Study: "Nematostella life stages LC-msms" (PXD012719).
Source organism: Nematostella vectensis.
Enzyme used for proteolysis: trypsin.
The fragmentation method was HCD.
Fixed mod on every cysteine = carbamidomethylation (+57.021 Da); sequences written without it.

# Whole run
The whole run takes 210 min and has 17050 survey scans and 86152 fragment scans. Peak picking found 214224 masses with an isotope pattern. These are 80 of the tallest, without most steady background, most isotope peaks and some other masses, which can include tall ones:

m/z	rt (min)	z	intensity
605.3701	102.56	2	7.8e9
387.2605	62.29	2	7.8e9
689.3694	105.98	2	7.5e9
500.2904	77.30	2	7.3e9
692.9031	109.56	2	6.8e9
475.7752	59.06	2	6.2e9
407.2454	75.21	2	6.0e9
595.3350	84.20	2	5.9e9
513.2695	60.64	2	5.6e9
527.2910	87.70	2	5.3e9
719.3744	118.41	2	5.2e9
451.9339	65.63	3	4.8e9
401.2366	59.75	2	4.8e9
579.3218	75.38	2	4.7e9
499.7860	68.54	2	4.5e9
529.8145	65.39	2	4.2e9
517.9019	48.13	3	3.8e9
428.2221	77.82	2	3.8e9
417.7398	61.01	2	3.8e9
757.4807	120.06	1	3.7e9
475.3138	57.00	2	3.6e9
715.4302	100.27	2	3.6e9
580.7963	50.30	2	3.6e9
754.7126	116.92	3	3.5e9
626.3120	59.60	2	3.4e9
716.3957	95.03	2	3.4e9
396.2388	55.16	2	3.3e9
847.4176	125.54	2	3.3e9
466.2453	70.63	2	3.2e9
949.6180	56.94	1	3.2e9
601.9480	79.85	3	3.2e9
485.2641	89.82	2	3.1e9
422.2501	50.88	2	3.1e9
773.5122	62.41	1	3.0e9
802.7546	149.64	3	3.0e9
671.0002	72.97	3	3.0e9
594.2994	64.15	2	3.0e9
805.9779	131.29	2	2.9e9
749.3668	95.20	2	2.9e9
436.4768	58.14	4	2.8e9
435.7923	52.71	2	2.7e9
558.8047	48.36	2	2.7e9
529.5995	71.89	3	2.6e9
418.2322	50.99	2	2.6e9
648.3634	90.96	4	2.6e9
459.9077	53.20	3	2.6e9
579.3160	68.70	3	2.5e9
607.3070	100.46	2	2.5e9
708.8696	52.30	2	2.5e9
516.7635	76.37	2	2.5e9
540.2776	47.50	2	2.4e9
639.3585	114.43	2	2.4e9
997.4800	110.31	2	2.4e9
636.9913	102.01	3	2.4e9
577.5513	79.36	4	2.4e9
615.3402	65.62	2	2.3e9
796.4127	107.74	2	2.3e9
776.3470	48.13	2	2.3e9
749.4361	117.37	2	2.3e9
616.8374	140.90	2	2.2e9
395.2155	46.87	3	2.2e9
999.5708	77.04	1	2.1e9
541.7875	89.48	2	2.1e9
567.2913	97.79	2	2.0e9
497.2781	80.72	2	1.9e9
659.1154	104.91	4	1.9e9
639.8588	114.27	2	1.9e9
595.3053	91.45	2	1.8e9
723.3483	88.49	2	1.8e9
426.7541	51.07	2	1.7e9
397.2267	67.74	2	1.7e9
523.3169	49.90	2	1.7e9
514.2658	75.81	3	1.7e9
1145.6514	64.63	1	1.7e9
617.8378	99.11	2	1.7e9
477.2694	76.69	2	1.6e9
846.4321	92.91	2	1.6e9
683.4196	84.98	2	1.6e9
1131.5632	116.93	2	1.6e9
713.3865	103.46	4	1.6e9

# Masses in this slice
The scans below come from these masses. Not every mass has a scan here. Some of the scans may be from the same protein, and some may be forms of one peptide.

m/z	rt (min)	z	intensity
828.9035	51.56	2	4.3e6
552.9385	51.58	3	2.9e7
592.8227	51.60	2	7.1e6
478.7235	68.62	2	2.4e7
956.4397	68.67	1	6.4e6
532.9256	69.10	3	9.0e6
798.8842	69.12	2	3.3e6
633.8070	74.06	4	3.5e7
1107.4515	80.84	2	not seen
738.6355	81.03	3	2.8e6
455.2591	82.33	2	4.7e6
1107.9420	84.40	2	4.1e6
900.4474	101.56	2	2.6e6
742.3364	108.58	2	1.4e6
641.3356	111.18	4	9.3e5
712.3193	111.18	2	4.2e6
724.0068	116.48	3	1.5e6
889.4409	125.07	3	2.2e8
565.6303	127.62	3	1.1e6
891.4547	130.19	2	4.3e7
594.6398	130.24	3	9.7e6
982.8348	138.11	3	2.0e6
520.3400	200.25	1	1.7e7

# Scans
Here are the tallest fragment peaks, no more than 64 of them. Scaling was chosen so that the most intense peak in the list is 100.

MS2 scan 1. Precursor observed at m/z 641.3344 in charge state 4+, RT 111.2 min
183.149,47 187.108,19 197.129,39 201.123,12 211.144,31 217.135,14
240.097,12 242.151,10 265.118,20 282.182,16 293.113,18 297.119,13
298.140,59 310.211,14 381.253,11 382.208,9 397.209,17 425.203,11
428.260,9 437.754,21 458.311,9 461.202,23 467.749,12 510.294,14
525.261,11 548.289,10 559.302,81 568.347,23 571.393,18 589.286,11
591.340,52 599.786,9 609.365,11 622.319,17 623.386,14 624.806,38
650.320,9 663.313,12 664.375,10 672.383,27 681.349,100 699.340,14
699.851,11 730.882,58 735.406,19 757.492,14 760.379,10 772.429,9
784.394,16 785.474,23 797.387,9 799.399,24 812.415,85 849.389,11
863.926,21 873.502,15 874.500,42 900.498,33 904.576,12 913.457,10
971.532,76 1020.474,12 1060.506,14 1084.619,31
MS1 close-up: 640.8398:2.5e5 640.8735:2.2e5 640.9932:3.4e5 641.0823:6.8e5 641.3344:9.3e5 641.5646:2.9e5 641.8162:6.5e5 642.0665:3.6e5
What each peak is: 425.203 = y3 +YDK, 1060.506 = y9, 699.340 = y12^2 +VTH, 799.399 = y14^2 +SL, 863.926 = y15^2 +E, 913.457 = y16^2 +V, 211.144 = b2 +LP, 664.375 = b6, 735.406 = b7 +A, 183.149 = a2
Rank 1: LPPVEQAVESLVTHGVNHEVYDK isolated at M+2
Estimated confidence: strong, 90%
Not ruled out: -
Source protein: hydroxyacid-oxoacid transhydrogenase (NEMVEDRAFT_v1g234082, A7RJF8)

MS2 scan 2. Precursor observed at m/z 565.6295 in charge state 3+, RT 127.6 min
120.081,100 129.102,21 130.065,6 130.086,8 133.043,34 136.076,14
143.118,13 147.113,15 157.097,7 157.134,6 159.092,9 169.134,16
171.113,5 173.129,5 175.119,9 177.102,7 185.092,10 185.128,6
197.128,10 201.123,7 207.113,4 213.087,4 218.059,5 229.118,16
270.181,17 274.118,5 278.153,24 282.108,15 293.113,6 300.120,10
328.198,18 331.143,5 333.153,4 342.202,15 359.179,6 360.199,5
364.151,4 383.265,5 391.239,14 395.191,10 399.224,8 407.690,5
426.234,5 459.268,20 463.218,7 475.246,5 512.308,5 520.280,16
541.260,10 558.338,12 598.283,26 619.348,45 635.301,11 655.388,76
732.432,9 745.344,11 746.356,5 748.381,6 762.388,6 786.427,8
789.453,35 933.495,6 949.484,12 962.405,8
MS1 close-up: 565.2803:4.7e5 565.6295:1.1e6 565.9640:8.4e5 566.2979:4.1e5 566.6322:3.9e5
What each peak is: 175.119 = y1 +R, 360.199 = y3 +NA, 459.268 = y4 +V, 558.338 = y5 +V, 655.388 = y6 +P, 328.198 = y6^2, 786.427 = y7 +M, 933.495 = y8 +F, 185.128 = b2 +IA, 762.388 = b6, 157.134 = a2, 364.151 = int(AYE), 463.218 = int(AYEV), 120.081 = Imm-F, 136.076 = Imm-Y, 159.092 = Imm-W
Rank 1: IAYEVWFMPVVNAR
Estimated confidence: very strong, 99%
Not ruled out: -
Source protein: Uncharacterized protein (NEMVEDRAFT_v1g243880, A7SA31)

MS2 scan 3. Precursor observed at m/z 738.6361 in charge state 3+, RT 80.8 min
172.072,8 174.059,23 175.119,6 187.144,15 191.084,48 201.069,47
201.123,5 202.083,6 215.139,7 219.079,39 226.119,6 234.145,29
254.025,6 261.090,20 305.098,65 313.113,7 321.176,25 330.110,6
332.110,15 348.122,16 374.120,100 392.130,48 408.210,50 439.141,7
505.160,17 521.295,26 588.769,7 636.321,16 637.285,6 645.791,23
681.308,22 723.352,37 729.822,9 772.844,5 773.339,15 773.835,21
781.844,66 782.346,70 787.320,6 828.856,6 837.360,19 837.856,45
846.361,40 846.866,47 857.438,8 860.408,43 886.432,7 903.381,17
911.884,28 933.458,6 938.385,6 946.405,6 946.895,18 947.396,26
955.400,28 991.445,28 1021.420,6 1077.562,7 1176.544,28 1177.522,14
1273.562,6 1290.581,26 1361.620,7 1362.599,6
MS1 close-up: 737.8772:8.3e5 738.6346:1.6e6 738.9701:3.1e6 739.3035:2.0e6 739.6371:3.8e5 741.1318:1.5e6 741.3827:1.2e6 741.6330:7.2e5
What each peak is: 234.145 = y2 +SK, 321.176 = y3 +S, 408.210 = y4 +S, 521.295 = y5 +I, 636.321 = y6 +D, 723.352 = y7 +S, 860.408 = y8 +H, 991.445 = y9 +M, 1176.544 = y11 +GQ, 588.769 = y11^2, 1290.581 = y12 +N, 645.791 = y12^2, 1361.620 = y13 +A, 681.308 = y13^2, 781.844 = y15^2 +SN, 846.361 = y16^2 +E, 911.884 = y17^2 +M, 955.400 = y18^2 +S, 174.059 = b1 +(+42.01)-M, 305.098 = b2 +M, 392.130 = b3 +S, 1273.562 = y12-17, 637.285 = y12-17^2, 729.822 = y14-17^2, 772.844 = y15-18^2, 773.339 = y15-17^2, 837.360 = y16-18^2, 837.856 = y16-17^2, 903.381 = y17-17^2, 946.405 = y18-18^2, 946.895 = y18-17^2, 374.120 = b3-18, 505.160 = b4-18, 172.072 = int(NG), 191.084 = int(MS-28), 201.069 = int(MS-18), 201.123 = int(IS), 202.083 = int(SN), 219.079 = int(MS), 261.090 = int(ME), 330.110 = int(SME-18), 348.122 = int(SME), 773.835 = y15-17^2+i, 782.346 = y15^2+i, 846.866 = y16^2+i, 947.396 = y18-17^2+i
Rank 1: (+42.01)-MMSMESNANGQMHSDISSSK
Estimated confidence: very strong, 99%
Not ruled out: -
Source protein: Uncharacterized protein (NEMVEDRAFT_v1g243880, A7SA31)

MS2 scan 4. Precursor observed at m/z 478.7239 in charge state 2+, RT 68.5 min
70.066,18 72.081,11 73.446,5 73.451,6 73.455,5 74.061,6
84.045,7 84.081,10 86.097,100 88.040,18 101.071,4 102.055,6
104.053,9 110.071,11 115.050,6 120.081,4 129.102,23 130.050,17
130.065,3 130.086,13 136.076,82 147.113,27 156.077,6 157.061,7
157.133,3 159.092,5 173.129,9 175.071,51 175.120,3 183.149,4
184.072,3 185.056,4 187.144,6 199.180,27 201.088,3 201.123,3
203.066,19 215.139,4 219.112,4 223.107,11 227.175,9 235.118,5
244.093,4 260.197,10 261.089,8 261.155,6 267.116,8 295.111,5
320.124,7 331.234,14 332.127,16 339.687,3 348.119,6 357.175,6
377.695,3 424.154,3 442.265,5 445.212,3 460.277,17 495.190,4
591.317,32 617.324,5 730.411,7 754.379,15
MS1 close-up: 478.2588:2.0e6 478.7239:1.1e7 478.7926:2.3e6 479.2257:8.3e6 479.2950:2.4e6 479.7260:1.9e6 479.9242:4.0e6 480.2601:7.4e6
What each peak is: 147.113 = y1 +K, 260.197 = y2 +L, 331.234 = y3 +A, 460.277 = y4 +E, 591.317 = y5 +M, 754.379 = y6 +Y, 377.695 = y6^2, 203.066 = b2 +DS, 129.102 = y1-18, 130.086 = y1-17, 442.265 = y4-18, 185.056 = b2-18, 348.119 = b3-18, 88.040 = a1, 175.071 = a2, 201.088 = int(EA), 261.089 = int(ME), 267.116 = int(YM-28), 295.111 = int(YM), 332.127 = int(MEA), 424.154 = int(YME), 445.212 = int(MEAL), 495.190 = int(YMEA), 84.045 = Imm-E-18, 84.081 = Imm-K-17, 86.097 = Imm-L/I, 102.055 = Imm-E, 104.053 = Imm-M, 136.076 = Imm-Y
Rank 1: DSYMEALK
Estimated confidence: very strong, 99%
Not ruled out: -
Source protein: Uncharacterized protein (NEMVEDRAFT_v1g243880, A7SA31)

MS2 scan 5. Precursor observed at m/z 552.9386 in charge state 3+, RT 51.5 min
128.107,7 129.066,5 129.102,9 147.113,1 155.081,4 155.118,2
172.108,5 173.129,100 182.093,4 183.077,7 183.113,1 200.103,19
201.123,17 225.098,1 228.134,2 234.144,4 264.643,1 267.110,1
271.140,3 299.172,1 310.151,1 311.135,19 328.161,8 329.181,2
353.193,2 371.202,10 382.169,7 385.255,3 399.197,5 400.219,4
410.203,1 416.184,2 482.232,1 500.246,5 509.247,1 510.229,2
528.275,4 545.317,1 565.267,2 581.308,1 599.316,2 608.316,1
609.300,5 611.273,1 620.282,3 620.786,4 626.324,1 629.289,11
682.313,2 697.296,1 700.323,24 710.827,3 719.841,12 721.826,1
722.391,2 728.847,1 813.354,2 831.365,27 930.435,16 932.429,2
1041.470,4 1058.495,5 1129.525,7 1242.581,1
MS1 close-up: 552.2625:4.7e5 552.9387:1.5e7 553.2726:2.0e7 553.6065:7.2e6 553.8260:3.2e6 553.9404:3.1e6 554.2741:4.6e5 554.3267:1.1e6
What each peak is: 147.113 = y1 +K, 234.144 = y2 +S, 371.202 = y3 +H, 500.246 = y4 +E, 629.289 = y5 +E, 700.323 = y6 +A, 831.365 = y7 +M, 416.184 = y7^2, 930.435 = y8 +V, 1058.495 = y9 +Q, 1129.525 = y10 +A, 565.267 = y10^2, 728.847 = y13^2 +QAQ, 201.123 = b2 +TV, 329.181 = b3 +Q, 400.219 = b4 +A, 528.275 = b5 +Q, 599.316 = b6 +A, 129.102 = y1-18, 353.193 = y3-18, 482.232 = y4-18, 611.273 = y5-18, 682.313 = y6-18, 813.354 = y7-18, 1041.470 = y9-17, 620.282 = y11-18^2, 620.786 = y11-17^2, 719.841 = y13-18^2, 183.113 = b2-18, 581.308 = b6-18, 173.129 = a2, 172.108 = int(QA-28), 200.103 = int(QA), 225.098 = int(HS), 228.134 = int(VQ), 267.110 = int(EH), 271.140 = int(AQA), 299.172 = int(VQA), 328.161 = int(QAQ), 399.197 = int(QAQA)
Rank 1: TVQAQAQVMAEEHSK
Estimated confidence: very strong, 99%
Not ruled out: -
Source protein: Uncharacterized protein (NEMVEDRAFT_v1g243880, A7SA31)

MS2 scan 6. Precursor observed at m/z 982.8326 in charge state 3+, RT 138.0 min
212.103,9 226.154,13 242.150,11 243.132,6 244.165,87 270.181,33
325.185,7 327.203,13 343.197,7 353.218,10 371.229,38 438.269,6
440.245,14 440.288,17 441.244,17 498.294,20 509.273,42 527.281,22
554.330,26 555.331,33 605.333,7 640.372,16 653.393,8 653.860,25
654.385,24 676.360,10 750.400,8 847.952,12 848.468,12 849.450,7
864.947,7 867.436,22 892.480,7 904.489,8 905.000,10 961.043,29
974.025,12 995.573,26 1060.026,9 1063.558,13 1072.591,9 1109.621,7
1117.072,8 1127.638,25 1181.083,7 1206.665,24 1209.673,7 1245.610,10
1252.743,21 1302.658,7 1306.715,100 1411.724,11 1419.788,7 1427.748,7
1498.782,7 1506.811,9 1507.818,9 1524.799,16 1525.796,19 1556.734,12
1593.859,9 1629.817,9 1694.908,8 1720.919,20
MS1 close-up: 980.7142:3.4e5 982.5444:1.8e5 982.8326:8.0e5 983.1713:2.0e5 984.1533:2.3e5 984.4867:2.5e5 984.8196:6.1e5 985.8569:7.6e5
What each peak is: 676.360 = y6, 1127.638 = y10, 1427.748 = y13 +NGE, 1498.782 = y14 +A, 1629.817 = y15 +M, 864.947 = y16^2 +V, 1060.026 = y19^2 +ENF, 1181.083 = y21^2 +EL, 1245.610 = y22^2 +E, 242.150 = b3 +GLA, 343.197 = b4 +T, 1109.621 = y10-18, 325.185 = b4-18, 438.269 = b5-18
Rank 1: GLATLEELENFVMANGEPQLLSGKQEK isolated at M+1
Estimated confidence: strong, 90%
Not ruled out: -
Source protein: Xylose isomerase (NEMVEDRAFT_v1g229384, A7S4Q7)

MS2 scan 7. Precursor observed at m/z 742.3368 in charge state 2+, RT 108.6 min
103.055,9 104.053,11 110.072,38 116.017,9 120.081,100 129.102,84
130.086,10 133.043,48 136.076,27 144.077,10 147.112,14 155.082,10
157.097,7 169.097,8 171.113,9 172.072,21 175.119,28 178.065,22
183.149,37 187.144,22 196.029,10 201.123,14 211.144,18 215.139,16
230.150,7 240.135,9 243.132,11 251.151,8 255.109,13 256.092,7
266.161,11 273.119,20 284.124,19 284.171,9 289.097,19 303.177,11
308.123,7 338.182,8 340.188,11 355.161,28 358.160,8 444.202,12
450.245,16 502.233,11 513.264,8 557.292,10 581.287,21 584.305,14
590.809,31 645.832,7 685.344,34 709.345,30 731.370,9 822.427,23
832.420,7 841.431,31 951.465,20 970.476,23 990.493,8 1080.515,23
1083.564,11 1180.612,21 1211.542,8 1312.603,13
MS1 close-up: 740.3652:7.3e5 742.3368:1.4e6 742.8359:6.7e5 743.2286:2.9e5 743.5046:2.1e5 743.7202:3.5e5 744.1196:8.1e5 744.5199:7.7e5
What each peak is: 175.119 = y1 +R, 303.177 = y2 +Q, 450.245 = y3 +F, 581.287 = y4 +M, 709.345 = y5 +Q, 822.427 = y6 +I, 951.465 = y7 +E, 1080.515 = y8 +E, 1312.603 = y10 +TM, 172.072 = b1 +(+43.01)-Q, 273.119 = b2 +T, 255.109 = b2-18, 256.092 = b2-17, 144.077 = a1, 502.233 = int(EIQM), 104.053 = Imm-M, 120.081 = Imm-F
Rank 1: (+43.01)-QTMEEIQMFQR
Estimated confidence: strong, 90%
Not ruled out: -
Source protein: Uncharacterized protein (NEMVEDRAFT_v1g243880, A7SA31)

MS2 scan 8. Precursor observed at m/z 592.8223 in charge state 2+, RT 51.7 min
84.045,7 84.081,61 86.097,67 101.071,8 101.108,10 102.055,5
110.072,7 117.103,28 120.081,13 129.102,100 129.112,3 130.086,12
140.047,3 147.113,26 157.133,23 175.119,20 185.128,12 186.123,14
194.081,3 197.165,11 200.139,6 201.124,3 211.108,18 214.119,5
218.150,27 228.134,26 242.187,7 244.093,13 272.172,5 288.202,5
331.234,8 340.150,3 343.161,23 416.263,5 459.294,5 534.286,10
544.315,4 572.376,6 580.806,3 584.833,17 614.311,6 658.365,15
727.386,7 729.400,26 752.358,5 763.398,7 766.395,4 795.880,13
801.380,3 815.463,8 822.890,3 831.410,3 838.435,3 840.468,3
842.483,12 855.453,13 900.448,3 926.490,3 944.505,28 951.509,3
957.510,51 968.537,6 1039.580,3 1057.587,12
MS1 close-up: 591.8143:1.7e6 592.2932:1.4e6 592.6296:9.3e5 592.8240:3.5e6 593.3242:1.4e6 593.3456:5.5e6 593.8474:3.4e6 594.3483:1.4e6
What each peak is: 175.119 = y1 +R, 288.202 = y2 +I, 416.263 = y3 +Q, 544.315 = y4 +Q, 658.365 = y5 +N, 729.400 = y6 +A, 842.483 = y7 +L, 957.510 = y8 +D, 228.134 = b2 +VQ, 343.161 = b3 +D, 534.286 = y9-18^2, 211.108 = b2-17, 752.358 = b7-17, 200.139 = a2, 84.045 = Imm-Q-17, 86.097 = Imm-L/I, 101.071 = Imm-Q, 129.112 = Imm-R
Rank 1: VQDLANQQIR
Estimated confidence: very strong, 99%
Not ruled out: -
Source protein: Uncharacterized protein (NEMVEDRAFT_v1g243880, A7SA31)

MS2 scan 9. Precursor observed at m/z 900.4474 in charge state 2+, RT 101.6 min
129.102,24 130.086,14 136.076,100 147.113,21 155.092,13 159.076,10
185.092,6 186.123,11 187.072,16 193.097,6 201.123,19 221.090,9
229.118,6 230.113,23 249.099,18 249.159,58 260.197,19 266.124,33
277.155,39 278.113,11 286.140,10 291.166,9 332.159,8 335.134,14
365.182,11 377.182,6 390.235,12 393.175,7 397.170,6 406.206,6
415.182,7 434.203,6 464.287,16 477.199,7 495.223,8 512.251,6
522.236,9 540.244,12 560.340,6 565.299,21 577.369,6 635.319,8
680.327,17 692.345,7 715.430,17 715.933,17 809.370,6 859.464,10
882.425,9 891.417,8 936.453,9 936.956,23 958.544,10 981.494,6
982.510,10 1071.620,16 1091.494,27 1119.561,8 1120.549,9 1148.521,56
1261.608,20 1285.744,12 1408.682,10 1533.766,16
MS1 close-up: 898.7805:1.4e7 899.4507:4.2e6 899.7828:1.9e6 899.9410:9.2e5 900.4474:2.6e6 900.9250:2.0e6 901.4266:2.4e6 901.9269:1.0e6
What each peak is: 147.113 = y1 +K, 260.197 = y2 +L, 464.287 = y4 +GF, 577.369 = y5 +I, 266.124 = b2 +HQ, 129.102 = y1-18, 130.086 = y1-17, 390.235 = y3-17, 560.340 = y5-17, 249.099 = b2-17, 136.076 = Imm-Y
Rank 1: HQYDYDAQTVIGFLK isolated at M+2
Estimated confidence: strong, 85%
Not ruled out: -
Source protein: Xylose isomerase (NEMVEDRAFT_v1g229384, A7S4Q7)

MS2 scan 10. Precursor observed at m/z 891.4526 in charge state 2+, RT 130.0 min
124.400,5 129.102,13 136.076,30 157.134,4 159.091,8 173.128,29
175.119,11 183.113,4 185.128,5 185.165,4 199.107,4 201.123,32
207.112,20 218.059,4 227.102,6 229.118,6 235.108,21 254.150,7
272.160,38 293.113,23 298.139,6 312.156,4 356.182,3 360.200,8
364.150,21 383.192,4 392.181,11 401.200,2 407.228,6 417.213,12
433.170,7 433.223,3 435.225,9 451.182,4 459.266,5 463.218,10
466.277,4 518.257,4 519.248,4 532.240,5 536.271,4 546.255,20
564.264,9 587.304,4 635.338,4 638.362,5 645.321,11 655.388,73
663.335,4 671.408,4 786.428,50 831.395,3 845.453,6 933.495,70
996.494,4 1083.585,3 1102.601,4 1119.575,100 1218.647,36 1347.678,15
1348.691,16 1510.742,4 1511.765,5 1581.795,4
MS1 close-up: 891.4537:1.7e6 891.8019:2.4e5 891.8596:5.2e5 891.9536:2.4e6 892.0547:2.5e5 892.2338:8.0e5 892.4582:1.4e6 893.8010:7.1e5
Relative to scan 2, this peptide measures about 87.02 Da heavier. The peaks in common include scan 2's y1, y3, y4, y6, y7 and y8. Shifted by that mass: that scan's b2 to 272.160 (b3 here).
What each peak is: 175.119 = y1 +R, 360.200 = y3 +NA, 459.266 = y4 +V, 655.388 = y6 +PV, 786.428 = y7 +M, 933.495 = y8 +F, 1119.575 = y9 +W, 1218.647 = y10 +V, 1347.678 = y11 +E, 1510.742 = y12 +Y, 1581.795 = y13 +A, 201.123 = b2 +SI, 272.160 = b3 +A, 435.225 = b4 +Y, 564.264 = b5 +E, 663.335 = b6 +V, 996.494 = b8 +WF, 638.362 = y6-17, 183.113 = b2-18, 254.150 = b3-18, 417.213 = b4-18, 546.255 = b5-18, 645.321 = b6-18, 831.395 = b7-18, 173.128 = a2, 407.228 = a4, 536.271 = a5, 635.338 = a6, 157.134 = int(IA-28), 185.128 = int(IA), 207.112 = int(AY-28), 229.118 = int(EV), 235.108 = int(AY), 293.113 = int(YE), 364.150 = int(AYE), 392.181 = int(YEV), 433.223 = int(VWF), 463.218 = int(AYEV), 136.076 = Imm-Y, 159.091 = Imm-W, 1348.691 = y11+i
Rank 1: SIAYEVWFMPVVNAR
Estimated confidence: very strong, 99%
Not ruled out: -
Source protein: Uncharacterized protein (NEMVEDRAFT_v1g243880, A7SA31)

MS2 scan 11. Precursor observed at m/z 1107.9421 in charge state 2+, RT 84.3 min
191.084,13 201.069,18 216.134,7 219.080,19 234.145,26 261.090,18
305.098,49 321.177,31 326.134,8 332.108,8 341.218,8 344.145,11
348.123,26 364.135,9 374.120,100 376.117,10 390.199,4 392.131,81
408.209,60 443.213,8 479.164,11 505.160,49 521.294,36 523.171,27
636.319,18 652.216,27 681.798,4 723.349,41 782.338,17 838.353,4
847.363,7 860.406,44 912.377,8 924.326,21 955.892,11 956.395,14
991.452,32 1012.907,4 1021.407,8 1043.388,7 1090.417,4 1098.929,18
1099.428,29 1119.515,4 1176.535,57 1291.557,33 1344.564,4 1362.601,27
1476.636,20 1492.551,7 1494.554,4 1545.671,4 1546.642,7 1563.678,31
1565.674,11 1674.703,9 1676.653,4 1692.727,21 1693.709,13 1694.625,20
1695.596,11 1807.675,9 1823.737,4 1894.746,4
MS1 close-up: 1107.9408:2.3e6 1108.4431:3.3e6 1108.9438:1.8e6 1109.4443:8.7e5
What each peak is: none
Rank 1: unassigned

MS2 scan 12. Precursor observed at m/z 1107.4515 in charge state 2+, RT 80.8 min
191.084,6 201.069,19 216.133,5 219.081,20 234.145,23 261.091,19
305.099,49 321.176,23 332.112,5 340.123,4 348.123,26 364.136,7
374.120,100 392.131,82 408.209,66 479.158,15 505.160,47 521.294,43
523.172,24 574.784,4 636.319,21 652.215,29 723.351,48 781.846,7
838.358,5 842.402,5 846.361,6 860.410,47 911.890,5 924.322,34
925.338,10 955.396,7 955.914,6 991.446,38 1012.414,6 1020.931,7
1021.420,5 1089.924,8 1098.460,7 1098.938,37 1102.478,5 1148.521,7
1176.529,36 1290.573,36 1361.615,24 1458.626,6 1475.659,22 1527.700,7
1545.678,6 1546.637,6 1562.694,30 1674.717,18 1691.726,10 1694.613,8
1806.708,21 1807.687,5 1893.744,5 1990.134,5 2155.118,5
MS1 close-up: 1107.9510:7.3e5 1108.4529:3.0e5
The same neutral mass as scan 3, at another charge and at about the same time. Recurring here: scan 3's y9, y11, y12, y13, y15^2, y16^2, y17^2 and y18^2.
What each peak is: 234.145 = y2 +SK, 321.176 = y3 +S, 408.209 = y4 +S, 521.294 = y5 +I, 636.319 = y6 +D, 723.351 = y7 +S, 860.410 = y8 +H, 991.446 = y9 +M, 1176.529 = y11 +GQ, 1290.573 = y12 +N, 1361.615 = y13 +A, 1475.659 = y14 +N, 1562.694 = y15 +S, 781.846 = y15^2, 1691.726 = y16 +E, 846.361 = y16^2, 911.890 = y17^2 +M, 955.396 = y18^2 +S, 1020.931 = y19^2 +M, 305.099 = b2 +(+42.01)-MM, 392.131 = b3 +S, 523.172 = b4 +M, 652.215 = b5 +E, 924.322 = b8 +SNA, 1806.708 = b16, 1893.744 = b17 +S, 216.133 = y2-18, 842.402 = y8-18, 1102.478 = y10-17, 1458.626 = y14-17, 1545.678 = y15-17, 1674.717 = y16-17, 1012.414 = y19-17^2, 374.120 = b3-18, 505.160 = b4-18, 364.136 = a3, 1098.938 = p-17^2, 191.084 = int(MS-28), 201.069 = int(MS-18), 219.081 = int(MS), 261.091 = int(ME), 340.123 = int(HSD), 348.123 = int(SME)
Rank 1: (+42.01)-MMSMESNANGQMHSDISSSK
Estimated confidence: very strong, 99%
Not ruled out: -
Source protein: Uncharacterized protein (NEMVEDRAFT_v1g243880, A7SA31)

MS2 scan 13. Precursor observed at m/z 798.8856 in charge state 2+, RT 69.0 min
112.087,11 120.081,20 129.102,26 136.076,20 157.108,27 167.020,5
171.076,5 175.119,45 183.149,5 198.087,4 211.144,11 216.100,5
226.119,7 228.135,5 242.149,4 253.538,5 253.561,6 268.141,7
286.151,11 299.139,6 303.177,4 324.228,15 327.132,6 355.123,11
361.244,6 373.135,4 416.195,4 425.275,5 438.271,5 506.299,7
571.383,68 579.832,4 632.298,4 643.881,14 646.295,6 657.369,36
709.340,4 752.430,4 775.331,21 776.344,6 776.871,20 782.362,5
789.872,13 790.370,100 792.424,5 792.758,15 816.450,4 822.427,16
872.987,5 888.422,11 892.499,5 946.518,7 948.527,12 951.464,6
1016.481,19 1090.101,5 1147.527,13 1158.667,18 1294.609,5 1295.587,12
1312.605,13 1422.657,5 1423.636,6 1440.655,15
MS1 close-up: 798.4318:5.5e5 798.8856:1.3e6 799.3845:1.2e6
Compared with scan 7, the neutral mass is about 113.10 Da heavier. Shared peaks include that scan's y1, y2, y5, y6, y7 and y10.
What each peak is: 175.119 = y1 +R, 303.177 = y2 +Q, 709.340 = y5 +QMF, 822.427 = y6 +I, 951.464 = y7 +E, 1312.605 = y10 +TME, 1440.655 = y11 +Q, 646.295 = b5, 775.331 = b6 +E, 888.422 = b7 +I, 1016.481 = b8 +Q, 1147.527 = b9 +M, 1294.609 = b10 +F, 1422.657 = b11 +Q, 157.108 = y1-18, 286.151 = y2-17, 1295.587 = y10-17, 1423.636 = y11-17, 268.141 = b2-17, 789.872 = p-18^2, 790.370 = p-17^2, 242.149 = int(IQ), 112.087 = Imm-R-17, 120.081 = Imm-F
Rank 1: RQTMEEIQMFQR
Estimated confidence: very strong, 99%
Not ruled out: -
Source protein: Uncharacterized protein (NEMVEDRAFT_v1g243880, A7SA31)

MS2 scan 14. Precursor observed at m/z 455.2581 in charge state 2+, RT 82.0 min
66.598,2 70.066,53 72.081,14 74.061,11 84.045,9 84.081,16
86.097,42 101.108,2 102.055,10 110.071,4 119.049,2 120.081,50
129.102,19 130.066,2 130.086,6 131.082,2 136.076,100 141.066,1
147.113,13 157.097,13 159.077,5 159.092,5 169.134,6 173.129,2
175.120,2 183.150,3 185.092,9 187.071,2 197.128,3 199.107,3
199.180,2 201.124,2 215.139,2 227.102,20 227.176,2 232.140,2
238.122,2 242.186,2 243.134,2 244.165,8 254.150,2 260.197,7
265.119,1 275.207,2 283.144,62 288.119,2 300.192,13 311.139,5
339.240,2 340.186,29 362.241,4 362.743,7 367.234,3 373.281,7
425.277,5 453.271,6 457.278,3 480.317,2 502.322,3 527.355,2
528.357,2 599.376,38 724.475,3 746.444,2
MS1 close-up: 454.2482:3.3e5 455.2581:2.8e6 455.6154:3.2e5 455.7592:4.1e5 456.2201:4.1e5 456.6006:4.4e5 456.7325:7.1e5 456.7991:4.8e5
What each peak is: 147.113 = y1 +K, 260.197 = y2 +I, 373.281 = y3 +I, 502.322 = y4 +E, 599.376 = y5 +P, 300.192 = y5^2, 746.444 = y6 +F, 311.139 = b2 +YF, 129.102 = y1-18, 130.086 = y1-17, 242.186 = y2-18, 283.144 = a2, 199.107 = int(PE-28), 199.180 = int(II-28), 215.139 = int(EI-28), 227.102 = int(PE), 227.176 = int(II), 243.134 = int(EI), 340.186 = int(PEI), 453.271 = int(PEII), 70.066 = Imm-P, 84.045 = Imm-E-18, 84.081 = Imm-K-17, 86.097 = Imm-L/I, 101.108 = Imm-K, 102.055 = Imm-E, 120.081 = Imm-F, 136.076 = Imm-Y
Rank 1: YFPEIIK
Estimated confidence: very strong, 99%
Not ruled out: -
Source protein: Isochorismatase-like domain-containing protein (NEMVEDRAFT_v1g165649, A7S2I8)

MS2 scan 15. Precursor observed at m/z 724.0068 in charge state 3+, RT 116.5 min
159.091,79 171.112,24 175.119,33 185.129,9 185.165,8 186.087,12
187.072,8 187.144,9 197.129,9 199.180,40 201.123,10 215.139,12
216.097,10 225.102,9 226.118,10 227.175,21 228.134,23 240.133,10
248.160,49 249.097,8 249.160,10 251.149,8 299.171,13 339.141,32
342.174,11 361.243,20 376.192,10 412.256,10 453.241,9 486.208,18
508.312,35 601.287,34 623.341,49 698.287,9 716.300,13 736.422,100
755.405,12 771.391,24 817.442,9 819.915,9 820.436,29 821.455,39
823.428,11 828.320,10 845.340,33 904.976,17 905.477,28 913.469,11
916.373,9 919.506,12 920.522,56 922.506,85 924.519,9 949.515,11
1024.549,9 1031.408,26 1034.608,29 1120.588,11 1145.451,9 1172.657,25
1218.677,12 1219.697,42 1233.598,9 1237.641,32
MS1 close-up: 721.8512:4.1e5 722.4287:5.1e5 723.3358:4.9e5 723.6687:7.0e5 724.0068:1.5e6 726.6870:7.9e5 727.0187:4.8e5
What each peak is: 248.160 = y2 +TK, 361.243 = y3 +L, 508.312 = y4 +F, 623.341 = y5 +D, 736.422 = y6 +L, 922.506 = y7 +W, 339.141 = b3 +NSH, 486.208 = b4 +F, 716.300 = b6 +TE, 845.340 = b7 +E, 916.373 = b8 +A, 1031.408 = b9 +D, 1145.451 = b10 +N, 905.477 = y7-17, 453.241 = y7-17^2, 698.287 = b6-18, 828.320 = b7-17, 187.072 = int(AD), 187.144 = int(LT-28), 197.129 = int(LT-18), 215.139 = int(LT), 216.097 = int(NT), 159.091 = Imm-W
Rank 1: NSHFTEEADNTWLDFLTK isolated at M+2
Estimated confidence: very strong, 99%
Not ruled out: -
Source protein: Cyclin-D1-binding protein 1 homolog (NEMVEDRAFT_v1g161869, A7RRG2)

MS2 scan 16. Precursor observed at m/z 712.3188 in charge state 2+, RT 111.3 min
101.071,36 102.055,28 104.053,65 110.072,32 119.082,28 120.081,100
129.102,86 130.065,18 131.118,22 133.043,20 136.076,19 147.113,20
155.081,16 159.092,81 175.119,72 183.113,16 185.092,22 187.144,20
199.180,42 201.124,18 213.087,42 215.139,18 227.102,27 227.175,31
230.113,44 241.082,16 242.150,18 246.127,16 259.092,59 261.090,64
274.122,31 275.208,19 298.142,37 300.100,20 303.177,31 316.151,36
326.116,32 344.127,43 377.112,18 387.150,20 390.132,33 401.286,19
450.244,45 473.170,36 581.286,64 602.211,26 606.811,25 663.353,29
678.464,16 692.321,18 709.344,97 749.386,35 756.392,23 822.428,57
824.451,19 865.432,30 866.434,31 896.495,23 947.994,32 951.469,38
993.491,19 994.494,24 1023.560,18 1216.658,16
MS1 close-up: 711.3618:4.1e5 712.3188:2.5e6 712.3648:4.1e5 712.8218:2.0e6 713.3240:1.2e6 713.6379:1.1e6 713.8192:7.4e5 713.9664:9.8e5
Compared with scan 7, this peptide measures about 60.04 Da lighter. Shared peaks include that scan's y1, y2, y3, y4, y5, y6 and y7. Moved by the same mass: that scan's b2 to 213.087.
What each peak is: 175.119 = y1 +R, 303.177 = y2 +Q, 450.244 = y3 +F, 581.286 = y4 +M, 709.344 = y5 +Q, 822.428 = y6 +I, 951.469 = y7 +E, 213.087 = b2 +(-17.03)-QT, 344.127 = b3 +M, 473.170 = b4 +E, 602.211 = b5 +E, 692.321 = y5-17, 326.116 = b3-18, 185.092 = a2, 390.132 = int(MEE), 101.071 = Imm-Q, 102.055 = Imm-E, 104.053 = Imm-M, 120.081 = Imm-F
Rank 1: (-17.03)-QTMEEIQMFQR
Estimated confidence: very strong, 99%
Not ruled out: -
Source protein: Uncharacterized protein (NEMVEDRAFT_v1g243880, A7SA31)

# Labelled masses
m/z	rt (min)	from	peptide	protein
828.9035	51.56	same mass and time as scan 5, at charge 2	TVQAQAQVMAEEHSK	Uncharacterized protein (A7SA31)
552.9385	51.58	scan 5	TVQAQAQVMAEEHSK	Uncharacterized protein (A7SA31)
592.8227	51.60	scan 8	VQDLANQQIR	Uncharacterized protein (A7SA31)
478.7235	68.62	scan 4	DSYMEALK	Uncharacterized protein (A7SA31)
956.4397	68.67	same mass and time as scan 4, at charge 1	DSYMEALK	Uncharacterized protein (A7SA31)
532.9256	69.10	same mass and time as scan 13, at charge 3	RQTMEEIQMFQR	Uncharacterized protein (A7SA31)
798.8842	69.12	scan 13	RQTMEEIQMFQR	Uncharacterized protein (A7SA31)
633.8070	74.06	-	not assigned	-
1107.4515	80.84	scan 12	(+42.01)-MMSMESNANGQMHSDISSSK	Uncharacterized protein (A7SA31)
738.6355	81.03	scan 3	(+42.01)-MMSMESNANGQMHSDISSSK	Uncharacterized protein (A7SA31)
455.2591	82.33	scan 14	YFPEIIK	Isochorismatase-like domain-containing protein (A7S2I8)
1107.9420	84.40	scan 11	not assigned	-
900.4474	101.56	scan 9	HQYDYDAQTVIGFLK isolated at M+2	Xylose isomerase (A7S4Q7)
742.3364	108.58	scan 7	(+43.01)-QTMEEIQMFQR	Uncharacterized protein (A7SA31)
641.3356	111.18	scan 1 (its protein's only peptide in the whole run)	LPPVEQAVESLVTHGVNHEVYDK isolated at M+2	hydroxyacid-oxoacid transhydrogenase (A7RJF8) (rests on one peptide)
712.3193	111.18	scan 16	(-17.03)-QTMEEIQMFQR	Uncharacterized protein (A7SA31)
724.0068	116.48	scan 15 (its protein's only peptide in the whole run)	NSHFTEEADNTWLDFLTK isolated at M+2	Cyclin-D1-binding protein 1 homolog (A7RRG2) (rests on one peptide)
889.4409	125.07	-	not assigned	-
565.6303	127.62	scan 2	IAYEVWFMPVVNAR	Uncharacterized protein (A7SA31)
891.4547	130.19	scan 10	SIAYEVWFMPVVNAR	Uncharacterized protein (A7SA31)
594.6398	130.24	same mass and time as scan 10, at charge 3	SIAYEVWFMPVVNAR	Uncharacterized protein (A7SA31)
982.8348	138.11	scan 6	GLATLEELENFVMANGEPQLLSGKQEK isolated at M+1	Xylose isomerase (A7S4Q7)
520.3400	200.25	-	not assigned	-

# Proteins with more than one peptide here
- Scans 2, 3, 4, 5, 7, 8, 10, 12, 13 and 16: 8 peptides of Uncharacterized protein (NEMVEDRAFT_v1g243880, A7SA31). These scans cover residues 1-20, 24-38, 88-97, 134-148, 217-224 and 238-249 of its 302 residues.
- Scans 6 and 9: 2 peptides of Xylose isomerase (NEMVEDRAFT_v1g229384, A7S4Q7). These scans cover residues 204-218 and 364-390 of its 399 residues.